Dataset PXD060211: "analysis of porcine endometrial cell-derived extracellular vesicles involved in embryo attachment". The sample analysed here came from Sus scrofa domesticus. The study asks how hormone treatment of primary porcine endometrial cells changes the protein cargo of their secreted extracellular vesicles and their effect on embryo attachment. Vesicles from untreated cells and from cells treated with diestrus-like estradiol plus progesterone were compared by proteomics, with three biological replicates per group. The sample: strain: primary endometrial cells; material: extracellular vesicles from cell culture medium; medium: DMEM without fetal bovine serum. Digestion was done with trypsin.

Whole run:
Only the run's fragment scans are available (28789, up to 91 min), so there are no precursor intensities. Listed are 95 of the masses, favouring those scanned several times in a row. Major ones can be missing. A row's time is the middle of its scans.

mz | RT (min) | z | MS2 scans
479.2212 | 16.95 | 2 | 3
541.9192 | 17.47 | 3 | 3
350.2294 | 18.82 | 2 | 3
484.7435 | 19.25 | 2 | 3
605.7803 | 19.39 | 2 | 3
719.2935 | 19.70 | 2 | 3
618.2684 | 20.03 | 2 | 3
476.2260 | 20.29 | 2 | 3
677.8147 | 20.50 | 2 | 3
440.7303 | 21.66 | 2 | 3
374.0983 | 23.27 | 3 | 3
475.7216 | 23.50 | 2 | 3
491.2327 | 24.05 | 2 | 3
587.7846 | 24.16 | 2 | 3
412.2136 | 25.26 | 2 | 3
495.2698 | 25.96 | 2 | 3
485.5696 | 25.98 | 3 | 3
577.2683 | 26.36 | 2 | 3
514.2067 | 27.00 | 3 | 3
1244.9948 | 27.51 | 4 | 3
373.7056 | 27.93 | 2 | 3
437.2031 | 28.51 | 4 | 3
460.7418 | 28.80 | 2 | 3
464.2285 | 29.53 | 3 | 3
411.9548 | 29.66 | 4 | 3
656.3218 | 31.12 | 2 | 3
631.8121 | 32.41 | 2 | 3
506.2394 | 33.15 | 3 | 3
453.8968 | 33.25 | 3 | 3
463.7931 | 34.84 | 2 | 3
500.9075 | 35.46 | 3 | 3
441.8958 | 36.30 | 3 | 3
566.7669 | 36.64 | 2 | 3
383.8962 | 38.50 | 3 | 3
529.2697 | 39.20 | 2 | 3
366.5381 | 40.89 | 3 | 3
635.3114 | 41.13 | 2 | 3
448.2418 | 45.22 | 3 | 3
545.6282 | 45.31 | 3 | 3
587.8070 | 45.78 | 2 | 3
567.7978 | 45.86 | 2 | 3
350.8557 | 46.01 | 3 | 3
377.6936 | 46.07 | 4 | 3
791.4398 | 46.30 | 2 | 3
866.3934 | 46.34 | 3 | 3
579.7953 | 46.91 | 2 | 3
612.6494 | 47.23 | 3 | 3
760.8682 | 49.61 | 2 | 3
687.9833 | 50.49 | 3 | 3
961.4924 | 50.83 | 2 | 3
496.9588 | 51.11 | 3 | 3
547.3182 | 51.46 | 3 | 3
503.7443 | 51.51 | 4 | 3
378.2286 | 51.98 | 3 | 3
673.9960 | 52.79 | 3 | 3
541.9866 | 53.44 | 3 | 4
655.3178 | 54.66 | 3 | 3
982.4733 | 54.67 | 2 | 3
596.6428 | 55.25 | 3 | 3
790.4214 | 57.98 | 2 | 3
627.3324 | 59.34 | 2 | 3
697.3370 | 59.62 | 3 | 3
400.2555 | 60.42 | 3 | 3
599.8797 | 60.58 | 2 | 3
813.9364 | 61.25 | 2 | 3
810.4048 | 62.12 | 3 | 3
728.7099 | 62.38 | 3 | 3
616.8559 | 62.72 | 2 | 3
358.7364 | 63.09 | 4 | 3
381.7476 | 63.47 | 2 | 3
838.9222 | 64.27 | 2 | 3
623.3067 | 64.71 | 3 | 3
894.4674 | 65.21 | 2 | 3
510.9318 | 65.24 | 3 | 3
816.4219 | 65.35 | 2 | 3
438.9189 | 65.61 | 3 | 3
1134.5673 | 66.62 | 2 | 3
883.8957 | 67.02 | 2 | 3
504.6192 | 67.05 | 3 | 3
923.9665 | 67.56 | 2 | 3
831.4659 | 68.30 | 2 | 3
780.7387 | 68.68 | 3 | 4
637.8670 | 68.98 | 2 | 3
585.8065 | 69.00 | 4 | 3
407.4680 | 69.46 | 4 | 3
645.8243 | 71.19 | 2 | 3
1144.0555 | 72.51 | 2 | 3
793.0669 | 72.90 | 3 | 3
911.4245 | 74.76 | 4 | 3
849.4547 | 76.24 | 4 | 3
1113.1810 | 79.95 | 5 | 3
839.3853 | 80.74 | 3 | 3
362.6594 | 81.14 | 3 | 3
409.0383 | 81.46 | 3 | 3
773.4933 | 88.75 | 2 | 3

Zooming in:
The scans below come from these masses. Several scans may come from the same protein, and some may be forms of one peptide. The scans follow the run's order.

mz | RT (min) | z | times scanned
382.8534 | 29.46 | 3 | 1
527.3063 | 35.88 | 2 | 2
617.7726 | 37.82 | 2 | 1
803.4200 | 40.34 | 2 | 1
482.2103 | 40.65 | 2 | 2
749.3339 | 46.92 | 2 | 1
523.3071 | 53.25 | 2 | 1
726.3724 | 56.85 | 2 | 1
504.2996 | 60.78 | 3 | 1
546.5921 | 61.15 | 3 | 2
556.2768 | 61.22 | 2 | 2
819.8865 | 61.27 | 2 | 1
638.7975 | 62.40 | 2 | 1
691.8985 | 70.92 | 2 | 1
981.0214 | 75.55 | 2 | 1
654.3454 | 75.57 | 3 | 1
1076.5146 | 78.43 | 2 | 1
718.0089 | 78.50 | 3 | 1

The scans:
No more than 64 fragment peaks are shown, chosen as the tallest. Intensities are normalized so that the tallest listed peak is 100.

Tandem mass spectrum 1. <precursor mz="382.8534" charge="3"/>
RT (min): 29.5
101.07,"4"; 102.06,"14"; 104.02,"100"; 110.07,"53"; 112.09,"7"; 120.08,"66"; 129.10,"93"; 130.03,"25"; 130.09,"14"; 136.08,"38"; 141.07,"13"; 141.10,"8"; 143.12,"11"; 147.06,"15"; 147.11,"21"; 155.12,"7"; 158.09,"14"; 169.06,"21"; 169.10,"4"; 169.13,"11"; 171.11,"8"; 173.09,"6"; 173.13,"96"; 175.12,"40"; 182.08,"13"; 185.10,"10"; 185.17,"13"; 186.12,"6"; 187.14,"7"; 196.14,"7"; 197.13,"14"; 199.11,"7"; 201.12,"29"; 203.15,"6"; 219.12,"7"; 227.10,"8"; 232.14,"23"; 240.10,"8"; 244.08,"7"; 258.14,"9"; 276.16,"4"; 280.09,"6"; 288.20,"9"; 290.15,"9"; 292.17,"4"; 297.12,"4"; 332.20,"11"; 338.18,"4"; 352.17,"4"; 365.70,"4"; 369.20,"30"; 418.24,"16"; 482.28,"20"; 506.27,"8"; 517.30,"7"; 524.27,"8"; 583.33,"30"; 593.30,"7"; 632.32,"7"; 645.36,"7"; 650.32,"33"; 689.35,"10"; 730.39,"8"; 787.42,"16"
Ranked matches:
1) C[+71.0371]NAGFTLHGR (prob. 0.90)
Peak assignments: 110.07 (imm H), 112.09 (imm R-17), 120.08 (imm F), 147.06 (a1), 158.09 (y1-17), 175.12 (y1), 185.10 (y3^2+), 232.14 (y2), 292.17 (y5^2+), 352.17 (y3-17), 365.70 (y6^2+), 369.20 (y3), 482.28 (y4), 583.33 (y5), 730.39 (y6), 787.42 (y7)

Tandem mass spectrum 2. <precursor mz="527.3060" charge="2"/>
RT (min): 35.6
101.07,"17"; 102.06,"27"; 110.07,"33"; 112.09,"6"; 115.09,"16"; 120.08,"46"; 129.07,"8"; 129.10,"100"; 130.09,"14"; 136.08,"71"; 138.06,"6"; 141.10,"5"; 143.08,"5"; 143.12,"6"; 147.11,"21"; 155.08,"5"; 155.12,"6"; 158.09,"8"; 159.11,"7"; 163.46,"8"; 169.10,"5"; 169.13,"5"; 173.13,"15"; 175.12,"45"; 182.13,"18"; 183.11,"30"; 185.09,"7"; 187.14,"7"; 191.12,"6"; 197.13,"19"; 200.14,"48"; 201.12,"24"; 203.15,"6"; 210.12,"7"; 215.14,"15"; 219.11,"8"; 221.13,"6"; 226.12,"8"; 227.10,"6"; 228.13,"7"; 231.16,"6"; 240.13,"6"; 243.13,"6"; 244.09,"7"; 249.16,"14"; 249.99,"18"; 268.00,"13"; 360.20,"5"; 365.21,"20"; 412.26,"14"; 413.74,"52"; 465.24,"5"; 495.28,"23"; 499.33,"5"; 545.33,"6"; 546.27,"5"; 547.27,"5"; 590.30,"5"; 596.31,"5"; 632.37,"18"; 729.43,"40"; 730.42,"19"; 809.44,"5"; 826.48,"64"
Ranked matches:
1) QVPPSVSIAR (prob. 0.98)
Peak assignments: 101.07 (a1), 112.09 (imm R-17), 158.09 (y1-17), 175.12 (y1), 200.14 (a2), 210.12 (b2-18), 228.13 (b2), 365.21 (y7^2+), 413.74 (y8^2+), 632.37 (y6), 729.43 (y7), 826.48 (y8)

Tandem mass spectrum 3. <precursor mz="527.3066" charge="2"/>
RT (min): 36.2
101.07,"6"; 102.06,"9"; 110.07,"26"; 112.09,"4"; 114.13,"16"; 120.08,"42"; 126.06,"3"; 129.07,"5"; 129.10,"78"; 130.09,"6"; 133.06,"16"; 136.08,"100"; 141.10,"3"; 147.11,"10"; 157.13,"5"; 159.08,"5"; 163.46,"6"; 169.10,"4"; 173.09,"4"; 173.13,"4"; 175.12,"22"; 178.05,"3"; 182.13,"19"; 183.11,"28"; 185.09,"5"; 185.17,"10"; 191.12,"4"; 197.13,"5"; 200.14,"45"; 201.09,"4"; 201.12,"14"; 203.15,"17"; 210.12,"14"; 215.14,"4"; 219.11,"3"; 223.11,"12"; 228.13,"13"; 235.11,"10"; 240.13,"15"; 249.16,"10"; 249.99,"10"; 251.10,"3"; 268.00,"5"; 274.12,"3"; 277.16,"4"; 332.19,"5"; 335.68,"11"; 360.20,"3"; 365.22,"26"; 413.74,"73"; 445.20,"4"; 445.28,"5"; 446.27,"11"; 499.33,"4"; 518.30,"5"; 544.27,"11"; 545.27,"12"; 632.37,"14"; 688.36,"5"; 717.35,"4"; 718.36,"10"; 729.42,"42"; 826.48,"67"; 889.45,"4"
The same precursor as scan 2. The peaks in common include scan 2's b2, y1, y6, y7, y7^2+, y8 and y8^2+.
Ranked matches:
1) QVPPSVSIAR (prob. 0.95)
Peak assignments: 101.07 (a1), 112.09 (imm R-17), 175.12 (y1), 200.14 (a2), 210.12 (b2-18), 228.13 (b2), 365.22 (y7^2+), 413.74 (y8^2+), 446.27 (y4), 518.30 (precursor-18^2+), 632.37 (y6), 729.42 (y7), 826.48 (y8)

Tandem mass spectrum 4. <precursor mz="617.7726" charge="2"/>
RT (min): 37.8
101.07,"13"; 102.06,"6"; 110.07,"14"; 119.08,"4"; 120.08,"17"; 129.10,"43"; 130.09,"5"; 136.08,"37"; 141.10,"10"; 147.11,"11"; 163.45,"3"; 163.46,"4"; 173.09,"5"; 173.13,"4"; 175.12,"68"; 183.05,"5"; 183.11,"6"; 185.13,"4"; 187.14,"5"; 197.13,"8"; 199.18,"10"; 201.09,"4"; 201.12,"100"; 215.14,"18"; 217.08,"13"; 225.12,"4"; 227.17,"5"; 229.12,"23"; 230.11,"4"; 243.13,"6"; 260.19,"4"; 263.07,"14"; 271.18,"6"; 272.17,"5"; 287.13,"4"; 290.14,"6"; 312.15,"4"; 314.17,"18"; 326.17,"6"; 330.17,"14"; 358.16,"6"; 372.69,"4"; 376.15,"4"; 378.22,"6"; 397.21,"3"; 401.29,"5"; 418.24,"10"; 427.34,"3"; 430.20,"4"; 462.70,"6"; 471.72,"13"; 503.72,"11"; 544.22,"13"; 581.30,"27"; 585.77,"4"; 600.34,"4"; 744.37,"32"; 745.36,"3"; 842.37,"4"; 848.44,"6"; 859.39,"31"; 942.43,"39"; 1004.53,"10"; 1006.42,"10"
Ranked matches:
1) DIM[Oxidation]DYYKDR (prob. 0.99)
Peak assignments: 136.08 (imm Y), 175.12 (y1), 201.12 (a2), 229.12 (b2), 263.07 (int M[Oxidation]D), 290.14 (y2), 312.15 (b3-64), 372.69 (y5^2+), 376.15 (b3), 418.24 (y3), 430.20 (y6^2+), 471.72 (y7-64^2+), 503.72 (y7^2+), 581.30 (y4), 585.77 (precursor-64^2+), 744.37 (y5), 842.37 (y6-17), 859.39 (y6), 942.43 (y7-64), 1006.42 (y7)

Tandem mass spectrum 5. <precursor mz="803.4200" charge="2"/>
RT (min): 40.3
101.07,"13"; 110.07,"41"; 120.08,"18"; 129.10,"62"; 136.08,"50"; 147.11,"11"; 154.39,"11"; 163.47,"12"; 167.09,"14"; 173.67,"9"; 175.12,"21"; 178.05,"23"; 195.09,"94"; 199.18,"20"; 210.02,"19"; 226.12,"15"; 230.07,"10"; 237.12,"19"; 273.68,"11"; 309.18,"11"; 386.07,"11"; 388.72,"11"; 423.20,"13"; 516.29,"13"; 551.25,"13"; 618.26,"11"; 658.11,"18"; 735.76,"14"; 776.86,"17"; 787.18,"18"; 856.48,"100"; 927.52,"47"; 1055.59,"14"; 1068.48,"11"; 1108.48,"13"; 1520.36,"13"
Ranked matches:
1) GHLDQQAPPSVSITR (prob. 0.90)
Peak assignments: 101.07 (imm Q), 110.07 (imm H), 167.09 (a2), 175.12 (y1), 195.09 (b2), 423.20 (b4), 551.25 (b5), 856.48 (y8), 927.52 (y9), 1055.59 (y10)

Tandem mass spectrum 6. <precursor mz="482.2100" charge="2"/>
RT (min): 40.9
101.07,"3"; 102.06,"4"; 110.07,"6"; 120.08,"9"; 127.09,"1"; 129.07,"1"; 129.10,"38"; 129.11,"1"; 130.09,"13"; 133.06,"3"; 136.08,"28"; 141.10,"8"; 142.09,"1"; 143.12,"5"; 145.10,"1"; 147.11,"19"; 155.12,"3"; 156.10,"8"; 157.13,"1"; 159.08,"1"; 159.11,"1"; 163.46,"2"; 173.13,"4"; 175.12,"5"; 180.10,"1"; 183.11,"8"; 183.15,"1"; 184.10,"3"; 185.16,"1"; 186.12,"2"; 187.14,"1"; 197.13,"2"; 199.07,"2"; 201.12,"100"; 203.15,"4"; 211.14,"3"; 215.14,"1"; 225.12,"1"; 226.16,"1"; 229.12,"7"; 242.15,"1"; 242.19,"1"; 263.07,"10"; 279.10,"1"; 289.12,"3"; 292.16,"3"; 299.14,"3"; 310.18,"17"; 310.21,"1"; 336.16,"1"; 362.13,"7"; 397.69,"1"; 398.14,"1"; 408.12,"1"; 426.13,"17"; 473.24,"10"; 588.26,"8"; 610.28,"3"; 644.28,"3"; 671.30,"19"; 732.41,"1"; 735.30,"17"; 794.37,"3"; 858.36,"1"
Compared with scan 4, the neutral mass is about 271.13 Da lighter. Shared peaks include scan 4's b2. Shifted by that mass: that scan's y3 to 147.11 (y1 here), y4 to 310.18 (y2 here), y5 to 473.24 (y3 here), y6 to 588.26 (y4 here), y7 to 735.30 (y5 here).
Ranked matches:
1) DIM[Oxidation]DYYK (prob. 0.99)
Peak assignments: 129.10 (y1-18), 130.09 (y1-17), 136.08 (imm Y), 147.11 (y1), 201.12 (a2), 229.12 (b2), 263.07 (int M[Oxidation]D), 279.10 (int DY), 292.16 (y2-18), 310.18 (y2), 426.13 (int M[Oxidation]DY), 473.24 (y3), 588.26 (y4), 671.30 (y5-64), 735.30 (y5)

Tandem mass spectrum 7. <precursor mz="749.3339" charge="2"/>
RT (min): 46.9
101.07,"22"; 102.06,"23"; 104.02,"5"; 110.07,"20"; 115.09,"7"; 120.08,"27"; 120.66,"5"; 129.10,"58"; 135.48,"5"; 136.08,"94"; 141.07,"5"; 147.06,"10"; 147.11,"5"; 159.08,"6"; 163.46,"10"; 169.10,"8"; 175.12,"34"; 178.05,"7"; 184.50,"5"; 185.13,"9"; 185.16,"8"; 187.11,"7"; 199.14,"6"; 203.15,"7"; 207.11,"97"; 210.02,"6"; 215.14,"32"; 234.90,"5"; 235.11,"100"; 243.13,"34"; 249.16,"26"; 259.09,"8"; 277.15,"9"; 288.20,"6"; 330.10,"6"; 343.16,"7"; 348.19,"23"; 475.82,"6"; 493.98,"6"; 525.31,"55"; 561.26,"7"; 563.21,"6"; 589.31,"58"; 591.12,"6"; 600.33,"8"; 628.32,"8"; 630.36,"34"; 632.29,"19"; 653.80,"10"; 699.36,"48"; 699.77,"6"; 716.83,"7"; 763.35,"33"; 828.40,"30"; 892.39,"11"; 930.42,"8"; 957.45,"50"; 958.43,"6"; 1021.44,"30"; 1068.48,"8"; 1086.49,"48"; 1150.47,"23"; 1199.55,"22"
Ranked matches:
1) AYLEEEC[+71.0371]PGM[+15.9949]LR (prob. 0.90)
Peak assignments: 102.06 (imm E), 136.08 (imm Y), 175.12 (y1), 207.11 (a2), 215.14 (int LE-28), 235.11 (b2), 243.13 (int LE), 249.16 (int YL-28), 259.09 (int EE), 277.15 (int YL), 288.20 (y2), 348.19 (b3), 525.31 (y5-64), 589.31 (y5), 632.29 (y10^2+), 763.35 (y6), 828.40 (y7-64), 892.39 (y7), 957.45 (y8-64), 1021.44 (y8), 1086.49 (y9-64), 1150.47 (y9)

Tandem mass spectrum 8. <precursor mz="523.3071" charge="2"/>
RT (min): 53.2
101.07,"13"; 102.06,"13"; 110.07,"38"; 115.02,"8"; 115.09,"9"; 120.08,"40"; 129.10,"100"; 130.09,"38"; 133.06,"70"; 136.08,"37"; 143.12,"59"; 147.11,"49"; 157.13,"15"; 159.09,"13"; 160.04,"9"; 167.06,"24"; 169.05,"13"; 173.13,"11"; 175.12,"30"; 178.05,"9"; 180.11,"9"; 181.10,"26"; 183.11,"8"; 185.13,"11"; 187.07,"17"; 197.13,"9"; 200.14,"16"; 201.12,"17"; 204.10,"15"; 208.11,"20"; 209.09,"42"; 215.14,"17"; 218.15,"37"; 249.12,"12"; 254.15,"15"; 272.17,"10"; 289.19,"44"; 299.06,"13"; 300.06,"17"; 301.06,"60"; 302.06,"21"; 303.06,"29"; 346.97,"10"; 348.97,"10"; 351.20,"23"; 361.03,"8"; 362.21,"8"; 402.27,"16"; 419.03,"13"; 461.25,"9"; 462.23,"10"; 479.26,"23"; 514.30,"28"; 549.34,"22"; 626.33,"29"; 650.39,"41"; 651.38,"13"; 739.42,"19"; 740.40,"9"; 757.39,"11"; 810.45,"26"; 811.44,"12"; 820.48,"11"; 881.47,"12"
Ranked matches:
1) QPGLTFIAAK (prob. 0.99)
Peak assignments: 101.07 (a1), 120.08 (imm F), 129.10 (y1-18), 130.09 (y1-17), 147.11 (y1), 200.14 (y2-18), 201.12 (y2-17), 208.11 (b2-18), 209.09 (b2-17), 218.15 (y2), 289.19 (y3), 362.21 (int LTF), 402.27 (y4), 479.26 (b5-18), 514.30 (precursor-18^2+), 549.34 (y5), 626.33 (b6-18), 650.39 (y6), 739.42 (b7-18), 740.40 (b7-17), 810.45 (b8-18), 820.48 (y8)

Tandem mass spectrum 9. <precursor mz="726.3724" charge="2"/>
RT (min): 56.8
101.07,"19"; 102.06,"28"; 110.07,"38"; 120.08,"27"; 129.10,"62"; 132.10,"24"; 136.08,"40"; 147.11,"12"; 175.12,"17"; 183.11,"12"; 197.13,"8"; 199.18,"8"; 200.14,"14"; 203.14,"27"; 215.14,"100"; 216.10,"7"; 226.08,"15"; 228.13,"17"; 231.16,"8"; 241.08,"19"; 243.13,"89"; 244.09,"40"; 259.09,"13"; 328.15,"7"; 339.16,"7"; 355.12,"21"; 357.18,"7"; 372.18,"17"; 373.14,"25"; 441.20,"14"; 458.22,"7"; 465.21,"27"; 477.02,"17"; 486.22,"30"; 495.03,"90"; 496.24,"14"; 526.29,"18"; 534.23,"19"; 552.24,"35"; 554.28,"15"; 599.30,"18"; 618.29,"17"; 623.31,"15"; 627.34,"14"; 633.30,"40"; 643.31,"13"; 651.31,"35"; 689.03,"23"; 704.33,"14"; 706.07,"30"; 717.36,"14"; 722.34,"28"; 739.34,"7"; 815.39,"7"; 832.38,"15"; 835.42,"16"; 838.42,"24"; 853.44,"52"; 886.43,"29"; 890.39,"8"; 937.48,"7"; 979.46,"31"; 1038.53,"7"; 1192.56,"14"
Ranked matches:
1) LEENLPETHSVAL (prob. 0.99)
Peak assignments: 102.06 (imm E), 110.07 (imm H), 132.10 (y1), 203.14 (y2), 215.14 (a2), 243.13 (b2), 328.15 (int PET), 339.16 (int ENL-18), 355.12 (int EEN-18), 357.18 (int ENL), 372.18 (b3), 373.14 (int EEN), 458.22 (a4), 486.22 (b4), 526.29 (y5), 552.24 (int PETHS), 599.30 (b5), 627.34 (y6), 651.31 (int PETHSV), 717.36 (precursor-18^2+), 835.42 (y8-18), 853.44 (y8), 1192.56 (y11-17)

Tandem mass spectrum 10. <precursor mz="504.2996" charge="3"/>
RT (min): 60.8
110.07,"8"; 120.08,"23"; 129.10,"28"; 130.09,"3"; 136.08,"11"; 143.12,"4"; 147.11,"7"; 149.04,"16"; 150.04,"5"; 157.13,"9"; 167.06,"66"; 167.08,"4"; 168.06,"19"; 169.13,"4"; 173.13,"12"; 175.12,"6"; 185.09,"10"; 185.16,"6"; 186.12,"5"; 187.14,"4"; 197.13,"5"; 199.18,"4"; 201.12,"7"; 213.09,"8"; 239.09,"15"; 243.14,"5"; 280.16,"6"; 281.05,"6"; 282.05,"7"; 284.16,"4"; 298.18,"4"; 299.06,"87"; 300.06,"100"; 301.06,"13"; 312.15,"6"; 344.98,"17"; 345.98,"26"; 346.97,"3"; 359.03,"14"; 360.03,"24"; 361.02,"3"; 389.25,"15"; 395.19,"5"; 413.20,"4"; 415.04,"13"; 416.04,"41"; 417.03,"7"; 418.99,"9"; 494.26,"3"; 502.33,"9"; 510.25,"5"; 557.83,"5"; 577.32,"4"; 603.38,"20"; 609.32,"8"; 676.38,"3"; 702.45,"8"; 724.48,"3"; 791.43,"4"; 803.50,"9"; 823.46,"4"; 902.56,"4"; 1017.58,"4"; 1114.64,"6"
Ranked matches:
1) VPSLPDVTVTLGGKK (prob. 0.90)
Peak assignments: 129.10 (y1-18), 130.09 (y1-17), 147.11 (y1), 169.13 (a2), 197.13 (b2), 284.16 (b3), 389.25 (y4), 502.33 (y5), 557.83 (y11^2+), 603.38 (y6), 609.32 (b6), 702.45 (y7), 791.43 (b8-18), 803.50 (y8), 902.56 (y9), 1017.58 (y10), 1114.64 (y11)

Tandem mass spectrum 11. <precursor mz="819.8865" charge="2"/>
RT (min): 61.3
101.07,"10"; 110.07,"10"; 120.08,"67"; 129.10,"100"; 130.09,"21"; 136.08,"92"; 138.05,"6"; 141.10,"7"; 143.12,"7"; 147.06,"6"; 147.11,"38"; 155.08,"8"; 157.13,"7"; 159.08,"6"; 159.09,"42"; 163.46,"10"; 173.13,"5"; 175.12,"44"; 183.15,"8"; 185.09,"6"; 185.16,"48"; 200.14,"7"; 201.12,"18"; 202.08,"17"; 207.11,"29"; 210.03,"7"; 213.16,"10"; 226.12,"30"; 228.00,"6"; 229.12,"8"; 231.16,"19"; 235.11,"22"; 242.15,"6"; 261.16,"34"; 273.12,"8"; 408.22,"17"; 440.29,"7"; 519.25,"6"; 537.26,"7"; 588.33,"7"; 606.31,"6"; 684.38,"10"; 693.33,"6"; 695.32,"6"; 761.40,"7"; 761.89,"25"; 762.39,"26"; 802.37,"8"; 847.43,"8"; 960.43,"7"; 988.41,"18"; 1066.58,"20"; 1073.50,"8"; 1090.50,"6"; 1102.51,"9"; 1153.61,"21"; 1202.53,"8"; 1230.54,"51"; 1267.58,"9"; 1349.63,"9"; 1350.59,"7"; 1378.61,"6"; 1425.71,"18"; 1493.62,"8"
Ranked matches:
1) YAYDGRDFIEFNK picked at isotope +1 (prob. 0.99)
Peak assignments: 120.08 (imm F), 129.10 (y1-18), 130.09 (y1-17), 136.08 (imm Y), 147.11 (y1), 207.11 (a2), 235.11 (b2), 261.16 (y2), 408.22 (y3), 519.25 (y4-18), 537.26 (y4), 693.33 (y11-18^2+), 960.43 (a8), 988.41 (b8), 1230.54 (b10)

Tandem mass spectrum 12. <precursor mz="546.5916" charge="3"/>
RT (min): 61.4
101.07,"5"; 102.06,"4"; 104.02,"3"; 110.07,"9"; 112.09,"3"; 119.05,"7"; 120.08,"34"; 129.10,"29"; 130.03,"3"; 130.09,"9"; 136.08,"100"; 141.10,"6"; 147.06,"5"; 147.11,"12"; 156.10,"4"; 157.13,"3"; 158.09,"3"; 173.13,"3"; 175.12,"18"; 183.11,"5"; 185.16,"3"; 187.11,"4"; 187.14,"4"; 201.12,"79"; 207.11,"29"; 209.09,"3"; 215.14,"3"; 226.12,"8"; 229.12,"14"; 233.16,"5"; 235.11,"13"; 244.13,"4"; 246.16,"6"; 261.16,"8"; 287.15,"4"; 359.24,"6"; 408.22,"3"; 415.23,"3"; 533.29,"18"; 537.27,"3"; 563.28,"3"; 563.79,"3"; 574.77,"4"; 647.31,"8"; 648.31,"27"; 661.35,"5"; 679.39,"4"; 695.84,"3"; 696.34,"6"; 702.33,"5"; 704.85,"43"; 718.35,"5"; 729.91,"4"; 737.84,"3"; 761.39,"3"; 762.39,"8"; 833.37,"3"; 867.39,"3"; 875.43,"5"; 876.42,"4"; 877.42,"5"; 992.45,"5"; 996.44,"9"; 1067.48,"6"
Ranked matches:
1) YAYDGRDFIEFNK (prob. 0.99)
Peak assignments: 102.06 (imm E), 112.09 (imm R-17), 120.08 (imm F), 129.10 (y1-18), 130.09 (y1-17), 136.08 (imm Y), 147.11 (y1), 207.11 (a2), 235.11 (b2), 244.13 (y2-17), 261.16 (y2), 408.22 (y3), 537.27 (y4), 563.28 (y9^2+), 702.33 (y11^2+), 737.84 (y12^2+)

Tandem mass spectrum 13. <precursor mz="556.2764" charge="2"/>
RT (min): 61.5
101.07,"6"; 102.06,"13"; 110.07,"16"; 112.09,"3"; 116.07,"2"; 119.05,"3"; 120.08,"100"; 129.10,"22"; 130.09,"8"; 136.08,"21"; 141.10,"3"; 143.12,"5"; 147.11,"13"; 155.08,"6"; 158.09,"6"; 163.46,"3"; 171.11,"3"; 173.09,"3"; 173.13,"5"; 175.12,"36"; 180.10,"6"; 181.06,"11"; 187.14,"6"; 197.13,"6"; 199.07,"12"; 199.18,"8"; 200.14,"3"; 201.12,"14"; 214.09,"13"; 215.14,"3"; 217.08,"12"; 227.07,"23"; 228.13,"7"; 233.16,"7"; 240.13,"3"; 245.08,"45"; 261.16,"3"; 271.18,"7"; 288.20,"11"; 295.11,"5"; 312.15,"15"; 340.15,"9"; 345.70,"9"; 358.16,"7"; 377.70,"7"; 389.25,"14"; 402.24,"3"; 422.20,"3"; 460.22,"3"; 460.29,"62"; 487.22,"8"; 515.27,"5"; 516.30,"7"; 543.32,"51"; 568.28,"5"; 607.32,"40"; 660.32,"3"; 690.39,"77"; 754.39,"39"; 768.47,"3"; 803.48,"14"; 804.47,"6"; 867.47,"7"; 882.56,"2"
Ranked matches:
1) EDIFM[Oxidation]ATLR (prob. 0.99)
Peak assignments: 102.06 (a1), 112.09 (imm R-17), 120.08 (imm F), 155.08 (int AT-18), 158.09 (y1-17), 173.09 (int AT), 175.12 (y1), 187.14 (int TL-28), 197.13 (int TL-18), 215.14 (int TL), 217.08 (a2), 227.07 (b2-18), 233.16 (int IF-28), 245.08 (b2), 261.16 (int IF), 271.18 (y2-17), 288.20 (y2), 295.11 (int FM[Oxidation]), 340.15 (b3-18), 345.70 (y6-64^2+), 358.16 (b3), 377.70 (y6^2+), 389.25 (y3), 460.29 (y4), 487.22 (b4-18), 543.32 (y5-64), 607.32 (y5), 690.39 (y6-64), 754.39 (y6), 867.47 (y7)

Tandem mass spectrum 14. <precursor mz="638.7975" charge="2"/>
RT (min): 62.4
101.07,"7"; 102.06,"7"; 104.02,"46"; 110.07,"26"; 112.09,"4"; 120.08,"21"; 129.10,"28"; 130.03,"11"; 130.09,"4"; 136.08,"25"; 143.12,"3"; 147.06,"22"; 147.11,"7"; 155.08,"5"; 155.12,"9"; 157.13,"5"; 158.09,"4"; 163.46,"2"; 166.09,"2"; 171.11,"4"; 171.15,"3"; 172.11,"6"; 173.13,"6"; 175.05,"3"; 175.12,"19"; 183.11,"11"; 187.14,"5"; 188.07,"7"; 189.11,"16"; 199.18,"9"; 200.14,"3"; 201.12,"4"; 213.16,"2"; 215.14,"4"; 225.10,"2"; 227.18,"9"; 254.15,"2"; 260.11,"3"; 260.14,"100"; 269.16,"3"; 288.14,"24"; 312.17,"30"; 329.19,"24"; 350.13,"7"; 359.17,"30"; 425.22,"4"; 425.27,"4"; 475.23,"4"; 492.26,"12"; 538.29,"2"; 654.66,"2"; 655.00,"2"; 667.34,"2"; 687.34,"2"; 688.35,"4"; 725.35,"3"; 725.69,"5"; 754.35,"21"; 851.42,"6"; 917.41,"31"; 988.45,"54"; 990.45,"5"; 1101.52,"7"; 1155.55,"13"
Ranked matches:
1) C[+71.0371]LAYDFYPGR picked at isotope +1 (prob. 0.90)
Peak assignments: 112.09 (imm R-17), 120.08 (imm F), 136.08 (imm Y), 147.06 (a1), 155.08 (int PG), 158.09 (y1-17), 175.12 (y1), 260.14 (a2), 288.14 (b2), 312.17 (y3-17), 329.19 (y3), 350.13 (int AYD), 359.17 (b3), 475.23 (y4-17), 492.26 (y4), 754.35 (y6), 917.41 (y7), 988.45 (y8)

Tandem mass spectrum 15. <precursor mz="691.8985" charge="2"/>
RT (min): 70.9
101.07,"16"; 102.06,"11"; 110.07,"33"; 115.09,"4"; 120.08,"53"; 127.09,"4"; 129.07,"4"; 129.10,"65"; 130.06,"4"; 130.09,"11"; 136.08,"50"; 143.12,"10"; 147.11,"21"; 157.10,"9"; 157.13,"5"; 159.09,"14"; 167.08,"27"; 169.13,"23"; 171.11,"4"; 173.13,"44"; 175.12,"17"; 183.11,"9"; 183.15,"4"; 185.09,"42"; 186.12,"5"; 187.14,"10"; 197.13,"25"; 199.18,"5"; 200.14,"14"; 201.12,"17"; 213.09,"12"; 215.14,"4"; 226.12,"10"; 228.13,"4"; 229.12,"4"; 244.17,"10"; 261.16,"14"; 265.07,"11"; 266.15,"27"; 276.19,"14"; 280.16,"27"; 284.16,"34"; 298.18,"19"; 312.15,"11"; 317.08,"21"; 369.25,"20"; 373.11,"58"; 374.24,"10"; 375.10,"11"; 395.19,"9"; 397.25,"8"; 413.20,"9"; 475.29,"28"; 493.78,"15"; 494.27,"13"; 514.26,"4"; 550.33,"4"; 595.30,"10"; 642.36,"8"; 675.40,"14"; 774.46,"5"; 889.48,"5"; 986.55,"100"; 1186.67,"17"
Compared with scan 10, the neutral mass is about 128.09 Da lighter. Shared peaks include scan 10's b2, b3 and y1. Moved by the same mass: scan 10's y4 to 261.16 (y3 here), y5 to 374.24 (y4 here), y6 to 475.29 (y5 here), y8 to 675.40 (y7 here), y9 to 774.46 (y8 here).
Ranked matches:
1) VPSLPDVTVTLGGK (prob. 0.99)
Peak assignments: 129.10 (y1-18), 130.09 (y1-17), 147.11 (y1), 169.13 (a2), 186.12 (y2-18), 197.13 (b2), 228.13 (int LGG), 261.16 (y3), 266.15 (b3-18), 280.16 (int PSL-18), 284.16 (b3), 298.18 (int PSL), 312.15 (int PDV), 369.25 (a4), 374.24 (y4), 397.25 (b4), 413.20 (int SLPD), 475.29 (y5), 493.78 (y10^2+), 550.33 (y11^2+), 642.36 (y13^2+), 675.40 (y7), 774.46 (y8), 889.48 (y9), 986.55 (y10), 1186.67 (y12)

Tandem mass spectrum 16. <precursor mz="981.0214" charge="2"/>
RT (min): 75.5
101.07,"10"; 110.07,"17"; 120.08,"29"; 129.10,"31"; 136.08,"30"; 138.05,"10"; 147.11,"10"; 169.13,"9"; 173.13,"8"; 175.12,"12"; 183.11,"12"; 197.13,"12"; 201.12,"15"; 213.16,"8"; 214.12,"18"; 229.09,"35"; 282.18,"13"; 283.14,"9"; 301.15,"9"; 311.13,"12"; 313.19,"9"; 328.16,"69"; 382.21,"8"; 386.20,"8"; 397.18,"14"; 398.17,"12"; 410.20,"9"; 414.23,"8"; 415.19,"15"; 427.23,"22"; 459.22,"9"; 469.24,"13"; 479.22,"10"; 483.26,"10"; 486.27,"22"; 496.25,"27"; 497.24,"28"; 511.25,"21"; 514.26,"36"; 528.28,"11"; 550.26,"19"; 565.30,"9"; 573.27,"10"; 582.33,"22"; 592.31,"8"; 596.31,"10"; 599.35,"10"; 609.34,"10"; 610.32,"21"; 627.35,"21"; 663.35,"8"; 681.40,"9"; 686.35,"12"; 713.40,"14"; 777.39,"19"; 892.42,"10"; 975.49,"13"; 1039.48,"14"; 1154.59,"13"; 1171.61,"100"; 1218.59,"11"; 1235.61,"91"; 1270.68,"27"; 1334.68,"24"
Ranked matches:
1) ISVNNVVPVFDNLM[Oxidation]QQK (prob. 0.90)
Peak assignments: 101.07 (imm Q), 120.08 (imm F), 129.10 (y1-18), 147.11 (y1), 173.13 (a2), 183.11 (b2-18), 201.12 (b2), 282.18 (b3-18), 283.14 (int SVN-18), 301.15 (int SVN), 313.19 (int NVV), 328.16 (int VNN), 386.20 (y3-17), 414.23 (b4), 415.19 (int SVNN), 427.23 (int VNNV), 459.22 (int PVFD), 486.27 (y4-64), 511.25 (b5-17), 528.28 (b5), 550.26 (y4), 573.27 (int PVFDN), 599.35 (a6), 609.34 (b6-18), 610.32 (b6-17), 627.35 (b6), 663.35 (y5), 686.35 (int PVFDNL), 713.40 (y6-64), 777.39 (y6), 892.42 (y7), 975.49 (y8-64), 1039.48 (y8), 1171.61 (y10-64), 1235.61 (y10), 1270.68 (y11-64), 1334.68 (y11)

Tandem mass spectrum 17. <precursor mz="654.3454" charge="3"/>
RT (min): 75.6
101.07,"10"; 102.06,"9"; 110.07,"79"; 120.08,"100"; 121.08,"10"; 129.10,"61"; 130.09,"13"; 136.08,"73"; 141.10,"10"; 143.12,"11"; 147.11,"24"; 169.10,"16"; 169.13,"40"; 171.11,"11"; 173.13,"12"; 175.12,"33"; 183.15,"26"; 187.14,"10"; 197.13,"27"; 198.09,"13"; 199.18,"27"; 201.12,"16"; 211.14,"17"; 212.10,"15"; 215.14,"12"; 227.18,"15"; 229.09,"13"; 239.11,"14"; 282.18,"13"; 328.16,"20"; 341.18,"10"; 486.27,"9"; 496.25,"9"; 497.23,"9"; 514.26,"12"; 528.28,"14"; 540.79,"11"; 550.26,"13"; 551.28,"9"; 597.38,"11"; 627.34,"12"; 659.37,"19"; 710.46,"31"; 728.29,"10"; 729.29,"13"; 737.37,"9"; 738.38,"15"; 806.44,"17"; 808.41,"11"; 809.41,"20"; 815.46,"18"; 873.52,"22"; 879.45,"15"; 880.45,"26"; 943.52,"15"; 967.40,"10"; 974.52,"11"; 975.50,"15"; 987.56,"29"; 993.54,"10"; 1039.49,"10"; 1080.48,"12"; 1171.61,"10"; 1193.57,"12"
The same neutral mass as scan 16, in a different charge state and at about the same time. Recurring here: that scan's b2, b5, b6, y1, y4 and y8.
Ranked matches:
1) ISVNNVVPVFDNLM[Oxidation]QQK (prob. 0.90)
Peak assignments: 101.07 (imm Q), 120.08 (imm F), 129.10 (y1-18), 130.09 (y1-17), 147.11 (y1), 173.13 (a2), 201.12 (b2), 282.18 (b3-18), 486.27 (y4-64), 528.28 (b5), 550.26 (y4), 627.34 (b6), 806.44 (b8-17), 1039.49 (y8), 1171.61 (y10-64)

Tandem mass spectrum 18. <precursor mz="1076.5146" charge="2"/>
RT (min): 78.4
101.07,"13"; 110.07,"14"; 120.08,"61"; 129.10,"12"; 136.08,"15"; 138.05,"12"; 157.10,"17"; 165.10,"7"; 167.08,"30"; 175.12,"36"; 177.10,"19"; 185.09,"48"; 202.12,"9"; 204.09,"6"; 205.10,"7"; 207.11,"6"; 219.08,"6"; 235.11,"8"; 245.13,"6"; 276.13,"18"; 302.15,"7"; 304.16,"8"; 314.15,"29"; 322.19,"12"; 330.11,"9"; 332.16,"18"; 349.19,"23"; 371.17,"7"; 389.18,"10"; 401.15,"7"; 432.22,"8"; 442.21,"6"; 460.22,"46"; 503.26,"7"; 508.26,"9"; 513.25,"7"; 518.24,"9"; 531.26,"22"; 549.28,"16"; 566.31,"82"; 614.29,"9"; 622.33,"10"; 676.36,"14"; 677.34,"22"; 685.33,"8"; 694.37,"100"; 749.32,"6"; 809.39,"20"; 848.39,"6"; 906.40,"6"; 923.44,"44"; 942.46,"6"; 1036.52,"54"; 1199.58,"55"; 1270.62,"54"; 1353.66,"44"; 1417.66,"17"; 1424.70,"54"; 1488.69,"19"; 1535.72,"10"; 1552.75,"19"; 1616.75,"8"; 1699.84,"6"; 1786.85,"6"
Ranked matches:
1) GFPSFQAM[Oxidation]AYLNDQPFFR (prob. 0.90)
Peak assignments: 101.07 (imm Q), 120.08 (imm F), 136.08 (imm Y), 157.10 (int PS-28), 167.08 (int PS-18), 175.12 (y1), 177.10 (a2), 185.09 (int PS), 205.10 (b2), 207.11 (int SF-28), 219.08 (int AM[Oxidation]), 235.11 (int SF), 245.13 (int FP), 276.13 (int FQ), 302.15 (b3), 314.15 (int FPS-18), 322.19 (y2), 332.16 (int FPS), 371.17 (b4-18), 389.18 (b4), 460.22 (int PSFQ), 518.24 (b5-18), 531.26 (int PSFQA), 549.28 (y4-17), 566.31 (y4), 677.34 (y5-17), 694.37 (y5), 809.39 (y6), 923.44 (y7), 1036.52 (y8), 1199.58 (y9), 1270.62 (y10), 1353.66 (y11-64), 1417.66 (y11), 1424.70 (y12-64), 1488.69 (y12), 1552.75 (y13-64), 1616.75 (y13), 1786.85 (y15-64)

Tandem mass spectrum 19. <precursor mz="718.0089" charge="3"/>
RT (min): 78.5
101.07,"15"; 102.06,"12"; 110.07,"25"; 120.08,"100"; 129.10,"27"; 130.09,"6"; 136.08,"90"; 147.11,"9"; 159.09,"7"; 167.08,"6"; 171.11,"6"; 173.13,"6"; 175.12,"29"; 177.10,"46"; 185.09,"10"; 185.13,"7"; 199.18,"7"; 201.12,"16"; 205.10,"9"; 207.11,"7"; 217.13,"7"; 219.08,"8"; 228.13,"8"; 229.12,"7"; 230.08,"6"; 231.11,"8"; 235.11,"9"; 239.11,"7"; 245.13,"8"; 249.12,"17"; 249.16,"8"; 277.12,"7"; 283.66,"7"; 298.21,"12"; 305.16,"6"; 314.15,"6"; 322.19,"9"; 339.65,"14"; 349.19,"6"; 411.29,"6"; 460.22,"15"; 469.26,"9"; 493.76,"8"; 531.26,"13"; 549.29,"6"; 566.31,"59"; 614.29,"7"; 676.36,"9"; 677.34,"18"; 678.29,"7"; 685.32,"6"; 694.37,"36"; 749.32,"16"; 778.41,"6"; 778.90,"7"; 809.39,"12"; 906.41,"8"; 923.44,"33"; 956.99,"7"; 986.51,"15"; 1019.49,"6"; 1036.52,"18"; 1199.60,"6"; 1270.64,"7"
The same neutral mass as scan 18, at another charge and at about the same time. The peaks in common include scan 18's b2, y1, y2, y4, y5, y6, y7 and y8.
Ranked matches:
1) GFPSFQAM[Oxidation]AYLNDQPFFR (prob. 0.90)
Peak assignments: 101.07 (imm Q), 120.08 (imm F), 136.08 (imm Y), 167.08 (int PS-18), 175.12 (y1), 177.10 (a2), 185.09 (int PS), 205.10 (b2), 207.11 (int SF-28), 217.13 (int FP-28), 219.08 (int AM[Oxidation]), 228.13 (int LN), 230.08 (int ND), 235.11 (int SF), 245.13 (int FP), 283.66 (y4^2+), 305.16 (y2-17), 322.19 (y2), 460.22 (int PSFQ), 469.26 (y3), 531.26 (int PSFQA), 549.29 (y4-17), 566.31 (y4), 677.34 (y5-17), 678.29 (int PSFQAM[Oxidation]), 694.37 (y5), 809.39 (y6), 906.41 (y7-17), 923.44 (y7), 1019.49 (y8-17), 1036.52 (y8)

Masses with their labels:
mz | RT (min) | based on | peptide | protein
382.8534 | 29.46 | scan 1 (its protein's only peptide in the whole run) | C[+71.0371]NAGFTLHGR | CD46 (rests on one peptide)
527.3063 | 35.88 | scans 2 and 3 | QVPPSVSIAR | Zinc-alpha-2-glycoprotein (A0A8D0QS47)
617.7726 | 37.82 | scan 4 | DIM[Oxidation]DYYKDR | Zinc-alpha-2-glycoprotein (A0A8D0QS47)
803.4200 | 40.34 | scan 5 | GHLDQQAPPSVSITR | a variant or close relative of Zinc-alpha-2-glycoprotein (A0A8D0QS47)
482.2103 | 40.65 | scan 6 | DIM[Oxidation]DYYK | Zinc-alpha-2-glycoprotein (A0A8D0QS47)
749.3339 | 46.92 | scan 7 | AYLEEEC[+71.0371]PGM[+15.9949]LR | Zinc-alpha-2-glycoprotein (A0A8D0QS47)
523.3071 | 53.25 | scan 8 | QPGLTFIAAK | CTSD
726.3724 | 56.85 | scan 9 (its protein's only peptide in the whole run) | LEENLPETHSVAL | Solute carrier family 35 member F2 (A0A8D0NEF0) (rests on one peptide)
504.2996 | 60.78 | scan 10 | VPSLPDVTVTLGGKK | CTSD
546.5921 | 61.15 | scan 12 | YAYDGRDFIEFNK | Zinc-alpha-2-glycoprotein (A0A8D0QS47)
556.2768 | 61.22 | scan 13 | EDIFM[Oxidation]ATLR | Zinc-alpha-2-glycoprotein (A0A8D0QS47)
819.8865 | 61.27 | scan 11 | YAYDGRDFIEFNK picked at isotope +1 | Zinc-alpha-2-glycoprotein (A0A8D0QS47)
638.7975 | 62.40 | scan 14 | C[+71.0371]LAYDFYPGR picked at isotope +1 | Zinc-alpha-2-glycoprotein (A0A8D0QS47)
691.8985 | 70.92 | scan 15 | VPSLPDVTVTLGGK | CTSD
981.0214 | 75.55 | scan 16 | ISVNNVVPVFDNLM[Oxidation]QQK | CTSD
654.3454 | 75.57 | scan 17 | ISVNNVVPVFDNLM[Oxidation]QQK | CTSD
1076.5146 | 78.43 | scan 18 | GFPSFQAM[Oxidation]AYLNDQPFFR | Zinc-alpha-2-glycoprotein (A0A8D0QS47)
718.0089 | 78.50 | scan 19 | GFPSFQAM[Oxidation]AYLNDQPFFR | Zinc-alpha-2-glycoprotein (A0A8D0QS47)

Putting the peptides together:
- Scans 2, 3, 4, 5, 6, 7, 11, 12, 13, 14, 18 and 19: 9 peptides of Zinc-alpha-2-glycoprotein (A0A8D0QS47) or of its close relatives.
- Scans 8, 10, 15, 16 and 17: 4 peptides of Cathepsin D (CTSD, P00795). These scans cover residues 120-129, 141-157 and 267-281 of its 345 residues.